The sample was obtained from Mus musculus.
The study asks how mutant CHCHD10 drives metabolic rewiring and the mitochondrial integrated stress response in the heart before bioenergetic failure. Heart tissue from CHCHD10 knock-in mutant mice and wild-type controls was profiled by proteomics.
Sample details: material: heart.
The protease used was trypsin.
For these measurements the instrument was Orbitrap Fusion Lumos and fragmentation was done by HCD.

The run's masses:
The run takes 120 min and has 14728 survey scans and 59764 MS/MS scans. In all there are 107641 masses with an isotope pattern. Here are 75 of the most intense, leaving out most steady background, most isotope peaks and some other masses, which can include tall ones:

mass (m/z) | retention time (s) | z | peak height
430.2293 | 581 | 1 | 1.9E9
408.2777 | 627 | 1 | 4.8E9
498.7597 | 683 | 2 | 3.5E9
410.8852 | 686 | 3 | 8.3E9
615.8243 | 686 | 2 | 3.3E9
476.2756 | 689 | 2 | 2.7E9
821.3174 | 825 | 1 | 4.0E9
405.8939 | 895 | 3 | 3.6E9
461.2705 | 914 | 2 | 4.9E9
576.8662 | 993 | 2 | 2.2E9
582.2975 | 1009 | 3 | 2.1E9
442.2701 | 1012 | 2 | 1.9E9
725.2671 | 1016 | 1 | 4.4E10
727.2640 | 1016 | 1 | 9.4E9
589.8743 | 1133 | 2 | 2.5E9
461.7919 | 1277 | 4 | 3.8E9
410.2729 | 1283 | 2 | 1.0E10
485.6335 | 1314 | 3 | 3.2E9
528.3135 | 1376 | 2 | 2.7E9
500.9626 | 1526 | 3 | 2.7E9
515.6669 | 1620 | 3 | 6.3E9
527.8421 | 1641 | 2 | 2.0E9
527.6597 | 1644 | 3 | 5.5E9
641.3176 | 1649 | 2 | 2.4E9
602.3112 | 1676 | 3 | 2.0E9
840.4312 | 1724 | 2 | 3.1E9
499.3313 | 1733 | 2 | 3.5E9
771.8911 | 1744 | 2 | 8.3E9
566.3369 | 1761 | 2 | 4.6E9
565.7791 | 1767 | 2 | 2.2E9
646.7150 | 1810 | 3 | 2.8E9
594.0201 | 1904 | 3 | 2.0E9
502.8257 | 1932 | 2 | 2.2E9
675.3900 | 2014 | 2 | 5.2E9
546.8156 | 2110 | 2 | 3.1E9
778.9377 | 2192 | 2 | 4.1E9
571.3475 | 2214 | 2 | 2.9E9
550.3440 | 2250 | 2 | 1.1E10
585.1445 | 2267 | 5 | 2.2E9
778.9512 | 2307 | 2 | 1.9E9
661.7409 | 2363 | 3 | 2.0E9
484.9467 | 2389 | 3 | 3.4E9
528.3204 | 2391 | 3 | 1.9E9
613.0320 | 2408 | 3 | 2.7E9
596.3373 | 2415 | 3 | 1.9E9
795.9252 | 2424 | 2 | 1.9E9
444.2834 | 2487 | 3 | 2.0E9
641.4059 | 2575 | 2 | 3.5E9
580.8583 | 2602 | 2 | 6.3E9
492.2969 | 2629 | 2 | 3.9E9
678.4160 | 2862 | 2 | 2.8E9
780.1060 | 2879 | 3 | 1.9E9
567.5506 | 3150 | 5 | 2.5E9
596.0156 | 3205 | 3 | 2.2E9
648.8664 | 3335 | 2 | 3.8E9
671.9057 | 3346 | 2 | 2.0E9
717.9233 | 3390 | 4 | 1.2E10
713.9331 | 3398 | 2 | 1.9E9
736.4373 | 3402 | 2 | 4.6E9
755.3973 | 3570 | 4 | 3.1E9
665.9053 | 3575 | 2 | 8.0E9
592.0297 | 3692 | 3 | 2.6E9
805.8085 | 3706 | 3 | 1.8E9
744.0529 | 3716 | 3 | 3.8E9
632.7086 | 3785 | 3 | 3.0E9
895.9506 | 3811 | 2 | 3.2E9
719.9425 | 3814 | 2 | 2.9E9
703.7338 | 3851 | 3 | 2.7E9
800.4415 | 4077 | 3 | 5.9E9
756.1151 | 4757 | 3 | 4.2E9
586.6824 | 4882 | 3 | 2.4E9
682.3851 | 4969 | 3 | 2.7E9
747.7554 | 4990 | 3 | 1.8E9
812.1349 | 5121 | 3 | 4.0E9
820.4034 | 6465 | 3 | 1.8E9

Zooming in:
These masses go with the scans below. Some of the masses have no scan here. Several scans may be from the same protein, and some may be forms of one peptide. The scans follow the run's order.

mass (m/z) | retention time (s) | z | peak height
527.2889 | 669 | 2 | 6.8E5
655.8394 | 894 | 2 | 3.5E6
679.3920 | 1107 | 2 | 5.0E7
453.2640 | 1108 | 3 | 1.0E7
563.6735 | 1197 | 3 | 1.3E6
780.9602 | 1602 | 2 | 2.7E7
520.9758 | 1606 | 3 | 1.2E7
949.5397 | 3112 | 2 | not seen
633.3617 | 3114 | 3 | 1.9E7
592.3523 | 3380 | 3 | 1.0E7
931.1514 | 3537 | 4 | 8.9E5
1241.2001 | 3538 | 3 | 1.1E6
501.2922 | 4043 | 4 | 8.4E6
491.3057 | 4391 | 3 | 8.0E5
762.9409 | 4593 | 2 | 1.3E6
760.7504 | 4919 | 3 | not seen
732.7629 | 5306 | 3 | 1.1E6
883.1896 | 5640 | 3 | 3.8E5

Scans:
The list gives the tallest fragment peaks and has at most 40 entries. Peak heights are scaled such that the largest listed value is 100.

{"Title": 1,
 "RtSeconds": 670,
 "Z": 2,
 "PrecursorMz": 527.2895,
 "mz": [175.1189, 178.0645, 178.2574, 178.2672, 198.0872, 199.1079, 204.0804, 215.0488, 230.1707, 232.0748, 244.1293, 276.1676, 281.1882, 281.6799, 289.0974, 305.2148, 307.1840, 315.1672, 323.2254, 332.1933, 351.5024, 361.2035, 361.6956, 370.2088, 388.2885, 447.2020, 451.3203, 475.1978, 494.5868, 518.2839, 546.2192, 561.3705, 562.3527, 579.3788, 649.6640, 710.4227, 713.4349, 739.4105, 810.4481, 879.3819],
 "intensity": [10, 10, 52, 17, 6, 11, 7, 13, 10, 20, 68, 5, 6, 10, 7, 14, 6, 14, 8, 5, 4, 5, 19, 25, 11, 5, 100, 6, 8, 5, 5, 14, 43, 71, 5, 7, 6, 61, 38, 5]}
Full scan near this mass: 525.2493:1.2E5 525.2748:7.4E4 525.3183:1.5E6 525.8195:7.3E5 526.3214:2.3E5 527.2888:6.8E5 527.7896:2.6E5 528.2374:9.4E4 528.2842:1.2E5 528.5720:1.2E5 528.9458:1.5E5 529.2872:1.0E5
Identified fragments: 204.0804 -> int(AC[+57.0215]-CO); 232.0748 -> int(AC[+57.0215]); 244.1293 -> b3; 289.0974 -> int(C[+57.0215]Q); 305.2148 -> cleaved tag; 315.1672 -> b4; 447.2020 -> a5; 451.3203 -> y1; 475.1978 -> b5; 518.2839 -> prec-H2O^2+; 561.3705 -> y2-H2O; 562.3527 -> y2-NH3; 579.3788 -> y2; 739.4105 -> y3; 810.4481 -> y4
Sequence: SGVAC[+57.0215]QK[+304.2071]
Confidence: 0.95
Other contenders: none in contention
From: Plasminogen (Plg, P20918)

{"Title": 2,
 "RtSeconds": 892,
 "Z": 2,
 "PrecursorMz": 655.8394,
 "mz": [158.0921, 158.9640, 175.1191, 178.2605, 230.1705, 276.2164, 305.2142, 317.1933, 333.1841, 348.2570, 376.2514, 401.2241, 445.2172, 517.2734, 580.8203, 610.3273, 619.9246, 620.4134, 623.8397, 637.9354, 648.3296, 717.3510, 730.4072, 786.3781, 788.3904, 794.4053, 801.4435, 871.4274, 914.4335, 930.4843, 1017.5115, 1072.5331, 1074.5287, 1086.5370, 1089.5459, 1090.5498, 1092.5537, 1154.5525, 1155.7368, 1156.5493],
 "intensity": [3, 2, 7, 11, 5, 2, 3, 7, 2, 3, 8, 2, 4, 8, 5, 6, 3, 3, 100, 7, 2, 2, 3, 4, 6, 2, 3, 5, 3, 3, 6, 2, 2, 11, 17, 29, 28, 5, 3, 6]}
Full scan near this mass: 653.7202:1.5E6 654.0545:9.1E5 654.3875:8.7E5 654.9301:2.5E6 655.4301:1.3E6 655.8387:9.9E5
Identified fragments: 158.0921 -> y1-NH3; 175.1191 -> y1; 305.2142 -> cleaved tag; 317.1933 -> y3; 348.2570 -> a1; 376.2514 -> b1; 517.2734 -> y5; 623.8397 -> prec-CH4SO^2+; 717.3510 -> y7; 730.4072 -> b5-CH4SO; 788.3904 -> y8; 794.4053 -> b5; 801.4435 -> b6-CH4SO; 871.4274 -> y9-CH4SO; 930.4843 -> b7-CH4SO
Sequence: [+304.2071]-AM[+15.9949]AAEAEAAR
Confidence: 0.90
Other contenders: none in contention
From: Stomatin (Stom, P54116)

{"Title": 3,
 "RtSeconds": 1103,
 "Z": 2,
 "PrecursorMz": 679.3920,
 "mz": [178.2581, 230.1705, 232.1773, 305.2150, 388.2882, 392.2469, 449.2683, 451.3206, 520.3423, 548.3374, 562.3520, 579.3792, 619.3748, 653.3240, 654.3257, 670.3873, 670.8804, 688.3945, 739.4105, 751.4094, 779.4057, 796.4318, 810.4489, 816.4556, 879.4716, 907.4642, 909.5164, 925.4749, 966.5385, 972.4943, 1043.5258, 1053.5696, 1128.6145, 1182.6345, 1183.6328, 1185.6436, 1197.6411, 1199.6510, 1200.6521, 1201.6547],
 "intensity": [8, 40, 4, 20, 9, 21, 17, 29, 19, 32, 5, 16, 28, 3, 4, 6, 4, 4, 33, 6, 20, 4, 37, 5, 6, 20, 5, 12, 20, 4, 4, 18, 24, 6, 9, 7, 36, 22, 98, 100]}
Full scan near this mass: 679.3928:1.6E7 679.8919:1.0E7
Compared with scan 1, the neutral mass is about 304.21 Da heavier. The peaks in common include that scan's y1, y2, y3 and y4. Shifted by that mass: scan 1's b3 to 548.3374, b4 to 619.3748, b5 to 779.4057.
Identified fragments: 305.2150 -> cleaved tag; 392.2469 -> b1; 449.2683 -> b2; 451.3206 -> y1; 520.3423 -> a3; 548.3374 -> b3; 562.3520 -> y2-NH3; 579.3792 -> y2; 619.3748 -> b4; 670.3873 -> prec-H2O^2+; 670.8804 -> prec-NH3^2+; 739.4105 -> y3; 751.4094 -> a5; 779.4057 -> b5; 810.4489 -> y4; 879.4716 -> a6; 907.4642 -> b6; 909.5164 -> y5; 966.5385 -> y6
Sequence: [+304.2071]-SGVAC[+57.0215]QK[+304.2071]
Confidence: 0.99
Other contenders: none in contention
From: Plasminogen (Plg, P20918)

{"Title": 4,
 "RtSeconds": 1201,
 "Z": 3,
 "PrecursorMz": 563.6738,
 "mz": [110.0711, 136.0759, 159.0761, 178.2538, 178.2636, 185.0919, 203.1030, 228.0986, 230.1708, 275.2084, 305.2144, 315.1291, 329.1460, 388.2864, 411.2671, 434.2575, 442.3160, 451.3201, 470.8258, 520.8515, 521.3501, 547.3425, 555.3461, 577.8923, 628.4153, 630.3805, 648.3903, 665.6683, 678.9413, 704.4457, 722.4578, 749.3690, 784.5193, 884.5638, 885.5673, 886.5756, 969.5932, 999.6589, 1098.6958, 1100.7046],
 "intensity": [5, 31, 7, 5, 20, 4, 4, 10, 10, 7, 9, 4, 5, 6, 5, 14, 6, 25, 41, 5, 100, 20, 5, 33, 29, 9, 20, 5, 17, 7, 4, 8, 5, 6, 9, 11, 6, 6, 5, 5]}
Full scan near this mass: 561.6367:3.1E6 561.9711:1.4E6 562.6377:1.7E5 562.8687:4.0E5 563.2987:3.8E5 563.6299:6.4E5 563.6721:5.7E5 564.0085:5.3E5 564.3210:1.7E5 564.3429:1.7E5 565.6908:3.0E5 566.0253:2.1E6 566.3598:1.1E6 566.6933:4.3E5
Identified fragments: 159.0761 -> b2; 185.0919 -> int(TT-H2O); 203.1030 -> int(TT); 228.0986 -> b3-H2O; 305.2144 -> cleaved tag; 315.1291 -> b4-H2O; 442.3160 -> y2^2+; 451.3201 -> y1; 470.8258 -> y3^2+; 521.3501 -> y4^2+; 577.8923 -> y5^2+; 628.4153 -> y6^2+; 678.9413 -> y7^2+; 722.4578 -> y8^2+; 749.3690 -> b8
Sequence: GTSSTTITGK[+304.2071]K[+304.2071]
Confidence: 0.99
Other contenders: none in contention
From: Plasminogen (Plg, P20918)

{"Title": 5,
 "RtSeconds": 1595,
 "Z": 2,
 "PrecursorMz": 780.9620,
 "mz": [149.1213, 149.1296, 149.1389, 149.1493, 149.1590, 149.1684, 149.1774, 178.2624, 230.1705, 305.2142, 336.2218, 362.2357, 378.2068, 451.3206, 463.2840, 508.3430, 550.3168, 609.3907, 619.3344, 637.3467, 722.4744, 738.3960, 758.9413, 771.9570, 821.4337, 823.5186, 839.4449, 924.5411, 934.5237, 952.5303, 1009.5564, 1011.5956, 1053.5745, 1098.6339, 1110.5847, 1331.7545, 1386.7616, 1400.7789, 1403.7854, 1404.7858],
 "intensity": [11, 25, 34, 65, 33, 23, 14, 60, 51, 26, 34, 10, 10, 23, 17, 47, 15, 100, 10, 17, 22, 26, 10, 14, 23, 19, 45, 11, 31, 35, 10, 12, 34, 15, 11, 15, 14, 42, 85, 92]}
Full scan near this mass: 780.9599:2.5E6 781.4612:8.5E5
Identified fragments: 305.2142 -> cleaved tag; 362.2357 -> b1; 451.3206 -> y1; 463.2840 -> b2; 508.3430 -> y2; 550.3168 -> b3; 609.3907 -> y3; 619.3344 -> b4-H2O; 637.3467 -> b4; 722.4744 -> y4; 738.3960 -> b5; 771.9570 -> prec-H2O^2+; 821.4337 -> b6-H2O; 823.5186 -> y5; 839.4449 -> b6; 934.5237 -> b7-H2O; 952.5303 -> b7; 1011.5956 -> y7; 1053.5745 -> b8; 1098.6339 -> y8
Sequence: [+304.2071]-GTSSTTITGK[+304.2071]
Confidence: 0.99
Other contenders: none in contention
From: Plasminogen (Plg, P20918)

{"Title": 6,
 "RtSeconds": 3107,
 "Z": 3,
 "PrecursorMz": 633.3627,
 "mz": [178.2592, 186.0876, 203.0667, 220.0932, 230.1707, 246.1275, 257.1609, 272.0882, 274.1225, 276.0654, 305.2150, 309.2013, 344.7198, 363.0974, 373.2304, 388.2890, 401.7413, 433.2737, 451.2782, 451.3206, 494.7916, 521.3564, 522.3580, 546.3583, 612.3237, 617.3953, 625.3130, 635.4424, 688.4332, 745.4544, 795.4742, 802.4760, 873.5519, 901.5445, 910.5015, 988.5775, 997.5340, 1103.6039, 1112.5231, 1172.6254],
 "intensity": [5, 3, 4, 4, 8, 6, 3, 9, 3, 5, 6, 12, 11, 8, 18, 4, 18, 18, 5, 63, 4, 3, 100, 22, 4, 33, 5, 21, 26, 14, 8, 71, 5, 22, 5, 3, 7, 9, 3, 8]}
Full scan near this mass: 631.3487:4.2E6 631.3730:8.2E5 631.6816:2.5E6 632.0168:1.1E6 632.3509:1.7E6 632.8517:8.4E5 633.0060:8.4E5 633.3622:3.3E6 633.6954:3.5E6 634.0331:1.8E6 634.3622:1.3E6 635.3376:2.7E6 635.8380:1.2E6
Identified fragments: 186.0876 -> int(AGG); 203.0667 -> int(SD); 246.1275 -> int(C[+57.0215]L-CO); 274.1225 -> int(C[+57.0215]L); 276.0654 -> int(DC[+57.0215]); 305.2150 -> cleaved tag; 363.0974 -> int(SDC[+57.0215]); 433.2737 -> b1; 451.3206 -> y1; 522.3580 -> y2; 546.3583 -> b2; 617.3953 -> b3; 635.4424 -> y3; 688.4332 -> b4; 745.4544 -> b5; 795.4742 -> y4; 802.4760 -> b6; 873.5519 -> a7; 901.5445 -> b7; 910.5015 -> y5; 988.5775 -> b8; 997.5340 -> y6; 1103.6039 -> b9
Sequence: [+304.2071]-QLAAGGVSDC[+57.0215]LAK[+304.2071]
Confidence: 0.99
Other contenders: none in contention
From: Plasminogen (Plg, P20918)

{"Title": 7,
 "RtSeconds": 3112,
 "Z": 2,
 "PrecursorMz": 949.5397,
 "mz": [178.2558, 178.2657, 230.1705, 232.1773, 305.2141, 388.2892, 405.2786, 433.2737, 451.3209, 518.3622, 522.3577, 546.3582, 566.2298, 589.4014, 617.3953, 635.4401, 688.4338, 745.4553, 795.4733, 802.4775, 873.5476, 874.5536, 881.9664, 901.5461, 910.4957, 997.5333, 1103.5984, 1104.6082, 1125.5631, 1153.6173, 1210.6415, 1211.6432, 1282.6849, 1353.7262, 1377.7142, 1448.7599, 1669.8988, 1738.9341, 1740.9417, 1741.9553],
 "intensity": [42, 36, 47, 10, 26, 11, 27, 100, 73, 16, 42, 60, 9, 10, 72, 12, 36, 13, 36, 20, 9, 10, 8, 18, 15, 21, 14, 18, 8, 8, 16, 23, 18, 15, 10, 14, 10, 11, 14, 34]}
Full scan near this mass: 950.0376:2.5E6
The same neutral mass as scan 6, at another charge and at about the same time. Recurring here: that scan's b7, b9, y1, y2, y3, y4, y5 and y6.
Identified fragments: 305.2141 -> cleaved tag; 405.2786 -> a1; 433.2737 -> b1; 451.3209 -> y1; 518.3622 -> a2; 522.3577 -> y2; 546.3582 -> b2; 589.4014 -> a3; 617.3953 -> b3; 635.4401 -> y3; 688.4338 -> b4; 745.4553 -> b5; 795.4733 -> y4; 802.4775 -> b6; 873.5476 -> a7; 901.5461 -> b7; 910.4957 -> y5; 997.5333 -> y6; 1103.5984 -> b9; 1104.6082 -> b9 M+1; 1153.6173 -> y8; 1210.6415 -> y9; 1211.6432 -> y9 M+1
Sequence: [+304.2071]-QLAAGGVSDC[+57.0215]LAK[+304.2071]
Confidence: 0.99
Other contenders: none in contention
From: Plasminogen (Plg, P20918)

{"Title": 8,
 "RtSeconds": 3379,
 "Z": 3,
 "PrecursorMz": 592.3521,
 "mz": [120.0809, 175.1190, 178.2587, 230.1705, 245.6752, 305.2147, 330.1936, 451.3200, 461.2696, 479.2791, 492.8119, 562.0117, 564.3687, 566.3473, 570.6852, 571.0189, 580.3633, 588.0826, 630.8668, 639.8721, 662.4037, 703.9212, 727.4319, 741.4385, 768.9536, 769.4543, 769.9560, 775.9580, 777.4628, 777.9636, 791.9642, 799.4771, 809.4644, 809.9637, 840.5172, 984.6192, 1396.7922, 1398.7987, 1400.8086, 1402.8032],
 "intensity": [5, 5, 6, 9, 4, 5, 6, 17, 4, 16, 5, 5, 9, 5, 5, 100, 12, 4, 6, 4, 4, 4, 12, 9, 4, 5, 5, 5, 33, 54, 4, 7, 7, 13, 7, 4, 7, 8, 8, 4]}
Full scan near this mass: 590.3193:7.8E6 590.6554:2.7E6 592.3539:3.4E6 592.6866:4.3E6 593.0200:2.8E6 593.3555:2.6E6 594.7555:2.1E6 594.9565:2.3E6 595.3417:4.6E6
Identified fragments: 120.0809 -> imm(F); 305.2147 -> cleaved tag; 451.3200 -> y1; 571.0189 -> prec-CH4SO^3+; 580.3633 -> y2; 662.4037 -> y8^2+; 727.4319 -> y3; 840.5172 -> y4; 984.6192 -> b6-CH4SO
Sequence: [+304.2071]-M[+15.9949]RDVILFEK[+304.2071]
Confidence: 0.90
Other contenders: none in contention
From: Plasminogen (Plg, P20918)

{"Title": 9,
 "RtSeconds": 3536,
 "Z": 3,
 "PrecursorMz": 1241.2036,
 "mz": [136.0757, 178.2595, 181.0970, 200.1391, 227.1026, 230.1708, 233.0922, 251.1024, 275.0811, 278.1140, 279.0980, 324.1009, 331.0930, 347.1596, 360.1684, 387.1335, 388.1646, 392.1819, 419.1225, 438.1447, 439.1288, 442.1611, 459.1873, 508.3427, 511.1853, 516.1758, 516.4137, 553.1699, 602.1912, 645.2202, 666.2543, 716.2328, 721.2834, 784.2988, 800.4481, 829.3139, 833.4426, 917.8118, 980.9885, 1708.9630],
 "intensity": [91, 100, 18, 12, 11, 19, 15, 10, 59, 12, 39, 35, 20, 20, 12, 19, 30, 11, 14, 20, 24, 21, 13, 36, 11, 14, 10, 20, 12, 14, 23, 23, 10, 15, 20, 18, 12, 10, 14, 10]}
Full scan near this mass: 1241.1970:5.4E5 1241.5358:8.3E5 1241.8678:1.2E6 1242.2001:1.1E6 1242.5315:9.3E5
Identified fragments: 136.0757 -> imm(Y); 251.1024 -> a2; 279.0980 -> b2; 387.1335 -> int(PEC[+57.0215]); 388.1646 -> int(C[+57.0215]NI); 419.1225 -> int(EC[+57.0215]E); 438.1447 -> int(YC[+57.0215]N); 439.1288 -> int(DYC[+57.0215]); 442.1611 -> b3; 508.3427 -> y2; 516.1758 -> int(PEC[+57.0215]E); 553.1699 -> int(DYC[+57.0215]N); 602.1912 -> b4; 645.2202 -> int(PEC[+57.0215]EE); 716.2328 -> b5; 800.4481 -> y4; 829.3139 -> b6; 833.4426 -> y9^2+
Sequence: YDYC[+57.0215]NIPEC[+57.0215]EEEC[+57.0215]MYC[+57.0215]SGEK[+304.2071]YEGK[+304.2071]
Confidence: 0.90
Other contenders: none in contention
From: Plasminogen (Plg, P20918)

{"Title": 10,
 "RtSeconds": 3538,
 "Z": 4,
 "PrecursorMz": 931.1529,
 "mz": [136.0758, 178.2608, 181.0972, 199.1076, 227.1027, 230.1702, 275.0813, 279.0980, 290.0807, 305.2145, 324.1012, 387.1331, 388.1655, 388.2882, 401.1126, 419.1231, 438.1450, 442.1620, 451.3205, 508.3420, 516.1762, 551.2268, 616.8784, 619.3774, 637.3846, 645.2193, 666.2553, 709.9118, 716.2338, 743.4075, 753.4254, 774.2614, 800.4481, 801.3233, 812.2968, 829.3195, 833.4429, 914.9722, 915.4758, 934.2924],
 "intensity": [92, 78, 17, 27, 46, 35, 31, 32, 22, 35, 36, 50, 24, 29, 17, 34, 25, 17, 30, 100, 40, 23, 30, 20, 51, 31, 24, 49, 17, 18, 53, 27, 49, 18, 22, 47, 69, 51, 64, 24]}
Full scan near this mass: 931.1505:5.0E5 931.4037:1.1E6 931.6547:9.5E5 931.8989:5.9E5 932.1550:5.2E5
The same neutral mass as scan 9, in a different charge state and at about the same time. Recurring here: that scan's b2, b3, b5, b6, y2, y4 and y9^2+.
Identified fragments: 136.0758 -> imm(Y); 199.1076 -> int(PE-CO); 227.1027 -> int(PE); 275.0813 -> int(C[+57.0215]N); 279.0980 -> b2; 290.0807 -> int(EC[+57.0215]); 305.2145 -> cleaved tag; 324.1012 -> int(YC[+57.0215]); 387.1331 -> int(PEC[+57.0215]); 388.1655 -> int(C[+57.0215]NI); 401.1126 -> int(EC[+57.0215]E-H2O); 419.1231 -> int(EC[+57.0215]E); 438.1450 -> int(YC[+57.0215]N); 442.1620 -> b3; 451.3205 -> y1; 508.3420 -> y2; 516.1762 -> int(PEC[+57.0215]E); 551.2268 -> int(YC[+57.0215]NI); 616.8784 -> y5^2+; 619.3774 -> y3-H2O; 637.3846 -> y3; 645.2193 -> int(PEC[+57.0215]EE); 709.9118 -> y7^2+; 716.2338 -> b5; 753.4254 -> y8^2+; 774.2614 -> int(PEC[+57.0215]EEE); 800.4481 -> y4; 801.3233 -> a6; 812.2968 -> b6-NH3; 829.3195 -> b6; 833.4429 -> y9^2+; 914.9722 -> y10^2+; 915.4758 -> y10^2+ M+1
Sequence: YDYC[+57.0215]NIPEC[+57.0215]EEEC[+57.0215]MYC[+57.0215]SGEK[+304.2071]YEGK[+304.2071]
Confidence: 0.99
Other contenders: none in contention
From: Plasminogen (Plg, P20918)

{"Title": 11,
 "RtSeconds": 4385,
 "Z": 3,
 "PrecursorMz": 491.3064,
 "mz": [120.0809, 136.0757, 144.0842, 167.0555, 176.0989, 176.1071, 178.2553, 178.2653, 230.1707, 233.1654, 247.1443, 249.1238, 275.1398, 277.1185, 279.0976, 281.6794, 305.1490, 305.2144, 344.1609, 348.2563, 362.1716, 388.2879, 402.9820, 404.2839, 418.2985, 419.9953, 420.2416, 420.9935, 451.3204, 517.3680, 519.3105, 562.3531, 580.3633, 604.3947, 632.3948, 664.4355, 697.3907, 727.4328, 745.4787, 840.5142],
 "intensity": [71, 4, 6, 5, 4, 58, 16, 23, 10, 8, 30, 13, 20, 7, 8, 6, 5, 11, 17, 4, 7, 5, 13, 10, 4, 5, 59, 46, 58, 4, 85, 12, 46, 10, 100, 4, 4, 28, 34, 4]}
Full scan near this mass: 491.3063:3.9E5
Against scan 8, this peptide measures about 303.14 Da lighter. Recurring here: scan 8's y1, y2, y3 and y4.
Identified fragments: 120.0809 -> imm(F); 249.1238 -> int(FE-CO); 277.1185 -> int(FE); 281.6794 -> y2-H2O^2+; 305.2144 -> cleaved tag; 420.2416 -> b1; 451.3204 -> y1; 519.3105 -> b2; 562.3531 -> y2-H2O; 580.3633 -> y2; 604.3947 -> a3; 632.3948 -> b3; 727.4328 -> y3; 745.4787 -> b4; 840.5142 -> y4
Sequence: [+304.2071]-DVILFEK[+304.2071]
Confidence: 0.99
Other contenders: none in contention
From: Plasminogen (Plg, P20918)

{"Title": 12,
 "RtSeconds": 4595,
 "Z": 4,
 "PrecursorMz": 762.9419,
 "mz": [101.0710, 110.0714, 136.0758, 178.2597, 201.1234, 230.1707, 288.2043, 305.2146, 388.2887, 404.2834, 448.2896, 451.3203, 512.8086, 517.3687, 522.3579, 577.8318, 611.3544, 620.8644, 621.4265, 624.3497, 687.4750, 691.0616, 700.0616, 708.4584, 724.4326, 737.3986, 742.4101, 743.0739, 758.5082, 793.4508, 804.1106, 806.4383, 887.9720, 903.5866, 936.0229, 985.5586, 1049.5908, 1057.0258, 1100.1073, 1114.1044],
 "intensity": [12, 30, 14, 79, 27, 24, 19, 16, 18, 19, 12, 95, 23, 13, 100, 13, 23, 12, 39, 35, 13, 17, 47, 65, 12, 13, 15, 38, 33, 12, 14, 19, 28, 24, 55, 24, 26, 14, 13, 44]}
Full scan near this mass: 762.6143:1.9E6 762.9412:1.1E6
Identified fragments: 101.0710 -> imm(Q); 110.0714 -> imm(H); 136.0758 -> imm(Y); 201.1234 -> int(IS); 305.2146 -> cleaved tag; 404.2834 -> b1; 448.2896 -> b6^2+; 451.3203 -> y1; 512.8086 -> b7^2+; 517.3687 -> b2; 522.3579 -> y2; 621.4265 -> y3; 624.3497 -> b14^3+; 687.4750 -> b4; 700.0616 -> b16^3+; 708.4584 -> y4; 743.0739 -> b17^3+; 758.5082 -> b5; 793.4508 -> b11^2+; 936.0229 -> b14^2+; 985.5586 -> b15^2+; 1049.5908 -> b16^2+; 1114.1044 -> b17^2+
Sequence: [+304.2071]-VILGAHEEYIRGLDVQEISVAK[+304.2071] selected as M+1
Confidence: 0.99
Other contenders: none in contention
From: Plasminogen (Plg, P20918)

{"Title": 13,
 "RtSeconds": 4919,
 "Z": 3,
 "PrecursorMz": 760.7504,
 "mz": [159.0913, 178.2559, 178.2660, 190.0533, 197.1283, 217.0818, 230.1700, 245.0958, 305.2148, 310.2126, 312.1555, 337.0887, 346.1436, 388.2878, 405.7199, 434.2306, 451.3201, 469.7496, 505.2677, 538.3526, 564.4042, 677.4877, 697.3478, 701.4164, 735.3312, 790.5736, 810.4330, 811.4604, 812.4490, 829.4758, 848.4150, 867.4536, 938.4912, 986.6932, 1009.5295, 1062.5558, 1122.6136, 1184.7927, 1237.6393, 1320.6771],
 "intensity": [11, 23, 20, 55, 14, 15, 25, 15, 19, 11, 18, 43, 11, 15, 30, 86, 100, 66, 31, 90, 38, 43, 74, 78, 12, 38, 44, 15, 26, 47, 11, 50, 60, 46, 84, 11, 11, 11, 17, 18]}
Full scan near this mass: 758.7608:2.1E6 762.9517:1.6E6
Identified fragments: 217.0818 -> int(DT); 305.2148 -> cleaved tag; 451.3201 -> y1; 538.3526 -> y2; 697.3478 -> b3; 701.4164 -> y3; 810.4330 -> b4; 811.4604 -> y4-H2O; 812.4490 -> y4-NH3; 829.4758 -> y4; 867.4536 -> b5; 938.4912 -> b6; 1009.5295 -> b7; 1122.6136 -> b8; 1237.6393 -> b9; 1320.6771 -> b10-H2O
Sequence: [+304.2071]-NYDIGAALDTIQYSK[+304.2071]
Confidence: 0.99
Other contenders: none in contention
From: Sequestosome-1 (Sqstm1, Q64337)

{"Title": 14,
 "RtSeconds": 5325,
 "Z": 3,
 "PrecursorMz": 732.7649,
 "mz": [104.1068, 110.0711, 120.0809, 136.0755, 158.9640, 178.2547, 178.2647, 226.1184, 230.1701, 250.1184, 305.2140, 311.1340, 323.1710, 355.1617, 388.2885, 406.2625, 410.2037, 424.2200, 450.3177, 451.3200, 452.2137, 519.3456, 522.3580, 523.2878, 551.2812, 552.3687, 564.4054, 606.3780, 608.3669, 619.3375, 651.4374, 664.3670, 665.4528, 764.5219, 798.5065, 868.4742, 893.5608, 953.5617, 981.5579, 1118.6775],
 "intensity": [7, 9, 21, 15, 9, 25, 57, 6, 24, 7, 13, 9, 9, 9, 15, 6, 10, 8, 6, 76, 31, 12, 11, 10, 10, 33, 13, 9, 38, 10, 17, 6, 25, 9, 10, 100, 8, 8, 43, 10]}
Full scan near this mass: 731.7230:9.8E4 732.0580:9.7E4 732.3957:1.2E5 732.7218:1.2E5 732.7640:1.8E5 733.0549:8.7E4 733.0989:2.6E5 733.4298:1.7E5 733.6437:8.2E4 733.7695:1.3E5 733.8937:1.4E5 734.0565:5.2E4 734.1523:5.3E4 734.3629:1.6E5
Identified fragments: 120.0809 -> imm(F); 226.1184 -> int(PQ); 305.2140 -> cleaved tag; 323.1710 -> int(PPQ); 355.1617 -> int(PQE); 406.2625 -> b1; 451.3200 -> y1; 452.2137 -> int(PPQE); 519.3456 -> b2; 551.2812 -> int(PPQEV); 552.3687 -> y2; 606.3780 -> b3; 608.3669 -> y8^2+; 664.3670 -> int(PPQEVL); 665.4528 -> y3; 764.5219 -> y4; 868.4742 -> b5; 893.5608 -> y5; 953.5617 -> a6; 981.5579 -> b6; 1118.6775 -> y7
Sequence: [+304.2071]-TISFDIPPQEVLTK[+304.2071]
Confidence: 0.99
Other contenders: none in contention
From: Stomatin (Stom, P54116)

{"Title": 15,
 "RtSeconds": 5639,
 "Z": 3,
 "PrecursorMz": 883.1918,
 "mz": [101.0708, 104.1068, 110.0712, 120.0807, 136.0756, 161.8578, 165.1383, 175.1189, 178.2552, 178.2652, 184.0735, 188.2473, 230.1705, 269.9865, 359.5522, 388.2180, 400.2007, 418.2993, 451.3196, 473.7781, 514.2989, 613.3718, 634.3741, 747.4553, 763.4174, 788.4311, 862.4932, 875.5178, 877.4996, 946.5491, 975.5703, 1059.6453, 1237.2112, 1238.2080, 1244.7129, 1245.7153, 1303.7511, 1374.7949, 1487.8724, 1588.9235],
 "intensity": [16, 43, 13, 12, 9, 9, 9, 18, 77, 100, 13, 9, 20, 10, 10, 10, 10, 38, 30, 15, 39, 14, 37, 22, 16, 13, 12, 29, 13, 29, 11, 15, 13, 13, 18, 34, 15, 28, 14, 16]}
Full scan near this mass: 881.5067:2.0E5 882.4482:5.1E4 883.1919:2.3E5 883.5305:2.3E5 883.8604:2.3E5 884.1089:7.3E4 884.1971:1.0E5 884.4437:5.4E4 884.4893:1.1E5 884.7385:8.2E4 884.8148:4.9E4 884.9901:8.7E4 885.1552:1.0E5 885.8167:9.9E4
Identified fragments: 101.0708 -> imm(Q); 175.1189 -> y1; 418.2993 -> b1; 514.2989 -> y4; 613.3718 -> y5; 634.3741 -> b3; 747.4553 -> b4; 875.5178 -> b5; 946.5491 -> b6; 1059.6453 -> b7; 1237.2112 -> b17^2+; 1303.7511 -> y8; 1374.7949 -> y9; 1487.8724 -> y10; 1588.9235 -> y11
Sequence: [+304.2071]-LSEIQALTLAEEK[+304.2071]VPLER
Confidence: 0.99
Other contenders: none in contention
From: Protein arginine methyltransferase NDUFAF7, mitochondrial (Ndufaf7, Q9CWG8)

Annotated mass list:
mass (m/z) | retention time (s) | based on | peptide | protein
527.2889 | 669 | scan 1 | SGVAC[+57.0215]QK[+304.2071] | Plg
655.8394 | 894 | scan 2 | [+304.2071]-AM[+15.9949]AAEAEAAR | Stom
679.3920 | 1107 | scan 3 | [+304.2071]-SGVAC[+57.0215]QK[+304.2071] | Plg
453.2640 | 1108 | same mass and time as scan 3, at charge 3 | [+304.2071]-SGVAC[+57.0215]QK[+304.2071] | Plg
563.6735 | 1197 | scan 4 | GTSSTTITGK[+304.2071]K[+304.2071] | Plg
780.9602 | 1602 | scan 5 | [+304.2071]-GTSSTTITGK[+304.2071] | Plg
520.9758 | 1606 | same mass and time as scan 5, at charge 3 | [+304.2071]-GTSSTTITGK[+304.2071] | Plg
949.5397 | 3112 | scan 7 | [+304.2071]-QLAAGGVSDC[+57.0215]LAK[+304.2071] | Plg
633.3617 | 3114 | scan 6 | [+304.2071]-QLAAGGVSDC[+57.0215]LAK[+304.2071] | Plg
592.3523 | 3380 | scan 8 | [+304.2071]-M[+15.9949]RDVILFEK[+304.2071] | Plg
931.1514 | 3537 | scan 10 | YDYC[+57.0215]NIPEC[+57.0215]EEEC[+57.0215]MYC[+57.0215]SGEK[+304.2071]YEGK[+304.2071] | Plg
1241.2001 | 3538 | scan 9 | YDYC[+57.0215]NIPEC[+57.0215]EEEC[+57.0215]MYC[+57.0215]SGEK[+304.2071]YEGK[+304.2071] | Plg
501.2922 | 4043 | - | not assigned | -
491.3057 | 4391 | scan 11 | [+304.2071]-DVILFEK[+304.2071] | Plg
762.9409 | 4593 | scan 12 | [+304.2071]-VILGAHEEYIRGLDVQEISVAK[+304.2071] selected as M+1 | Plg
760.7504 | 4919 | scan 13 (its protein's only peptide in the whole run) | [+304.2071]-NYDIGAALDTIQYSK[+304.2071] | Sqstm1 (rests on one peptide)
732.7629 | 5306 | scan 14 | [+304.2071]-TISFDIPPQEVLTK[+304.2071] | Stom
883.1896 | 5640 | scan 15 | [+304.2071]-LSEIQALTLAEEK[+304.2071]VPLER | Ndufaf7

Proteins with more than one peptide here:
- Scans 1, 3, 4, 5, 6, 7, 8, 9, 10, 11 and 12: 8 peptides of Plasminogen (Plg, P20918). These scans cover residues 40-52, 88-96, 120-126, 173-196, 387-397 and 637-658 of its 812 residues.
- Scans 2 and 14: 2 peptides of Stomatin (Stom, P54116). These scans cover residues 98-111 and 206-215 of its 284 residues.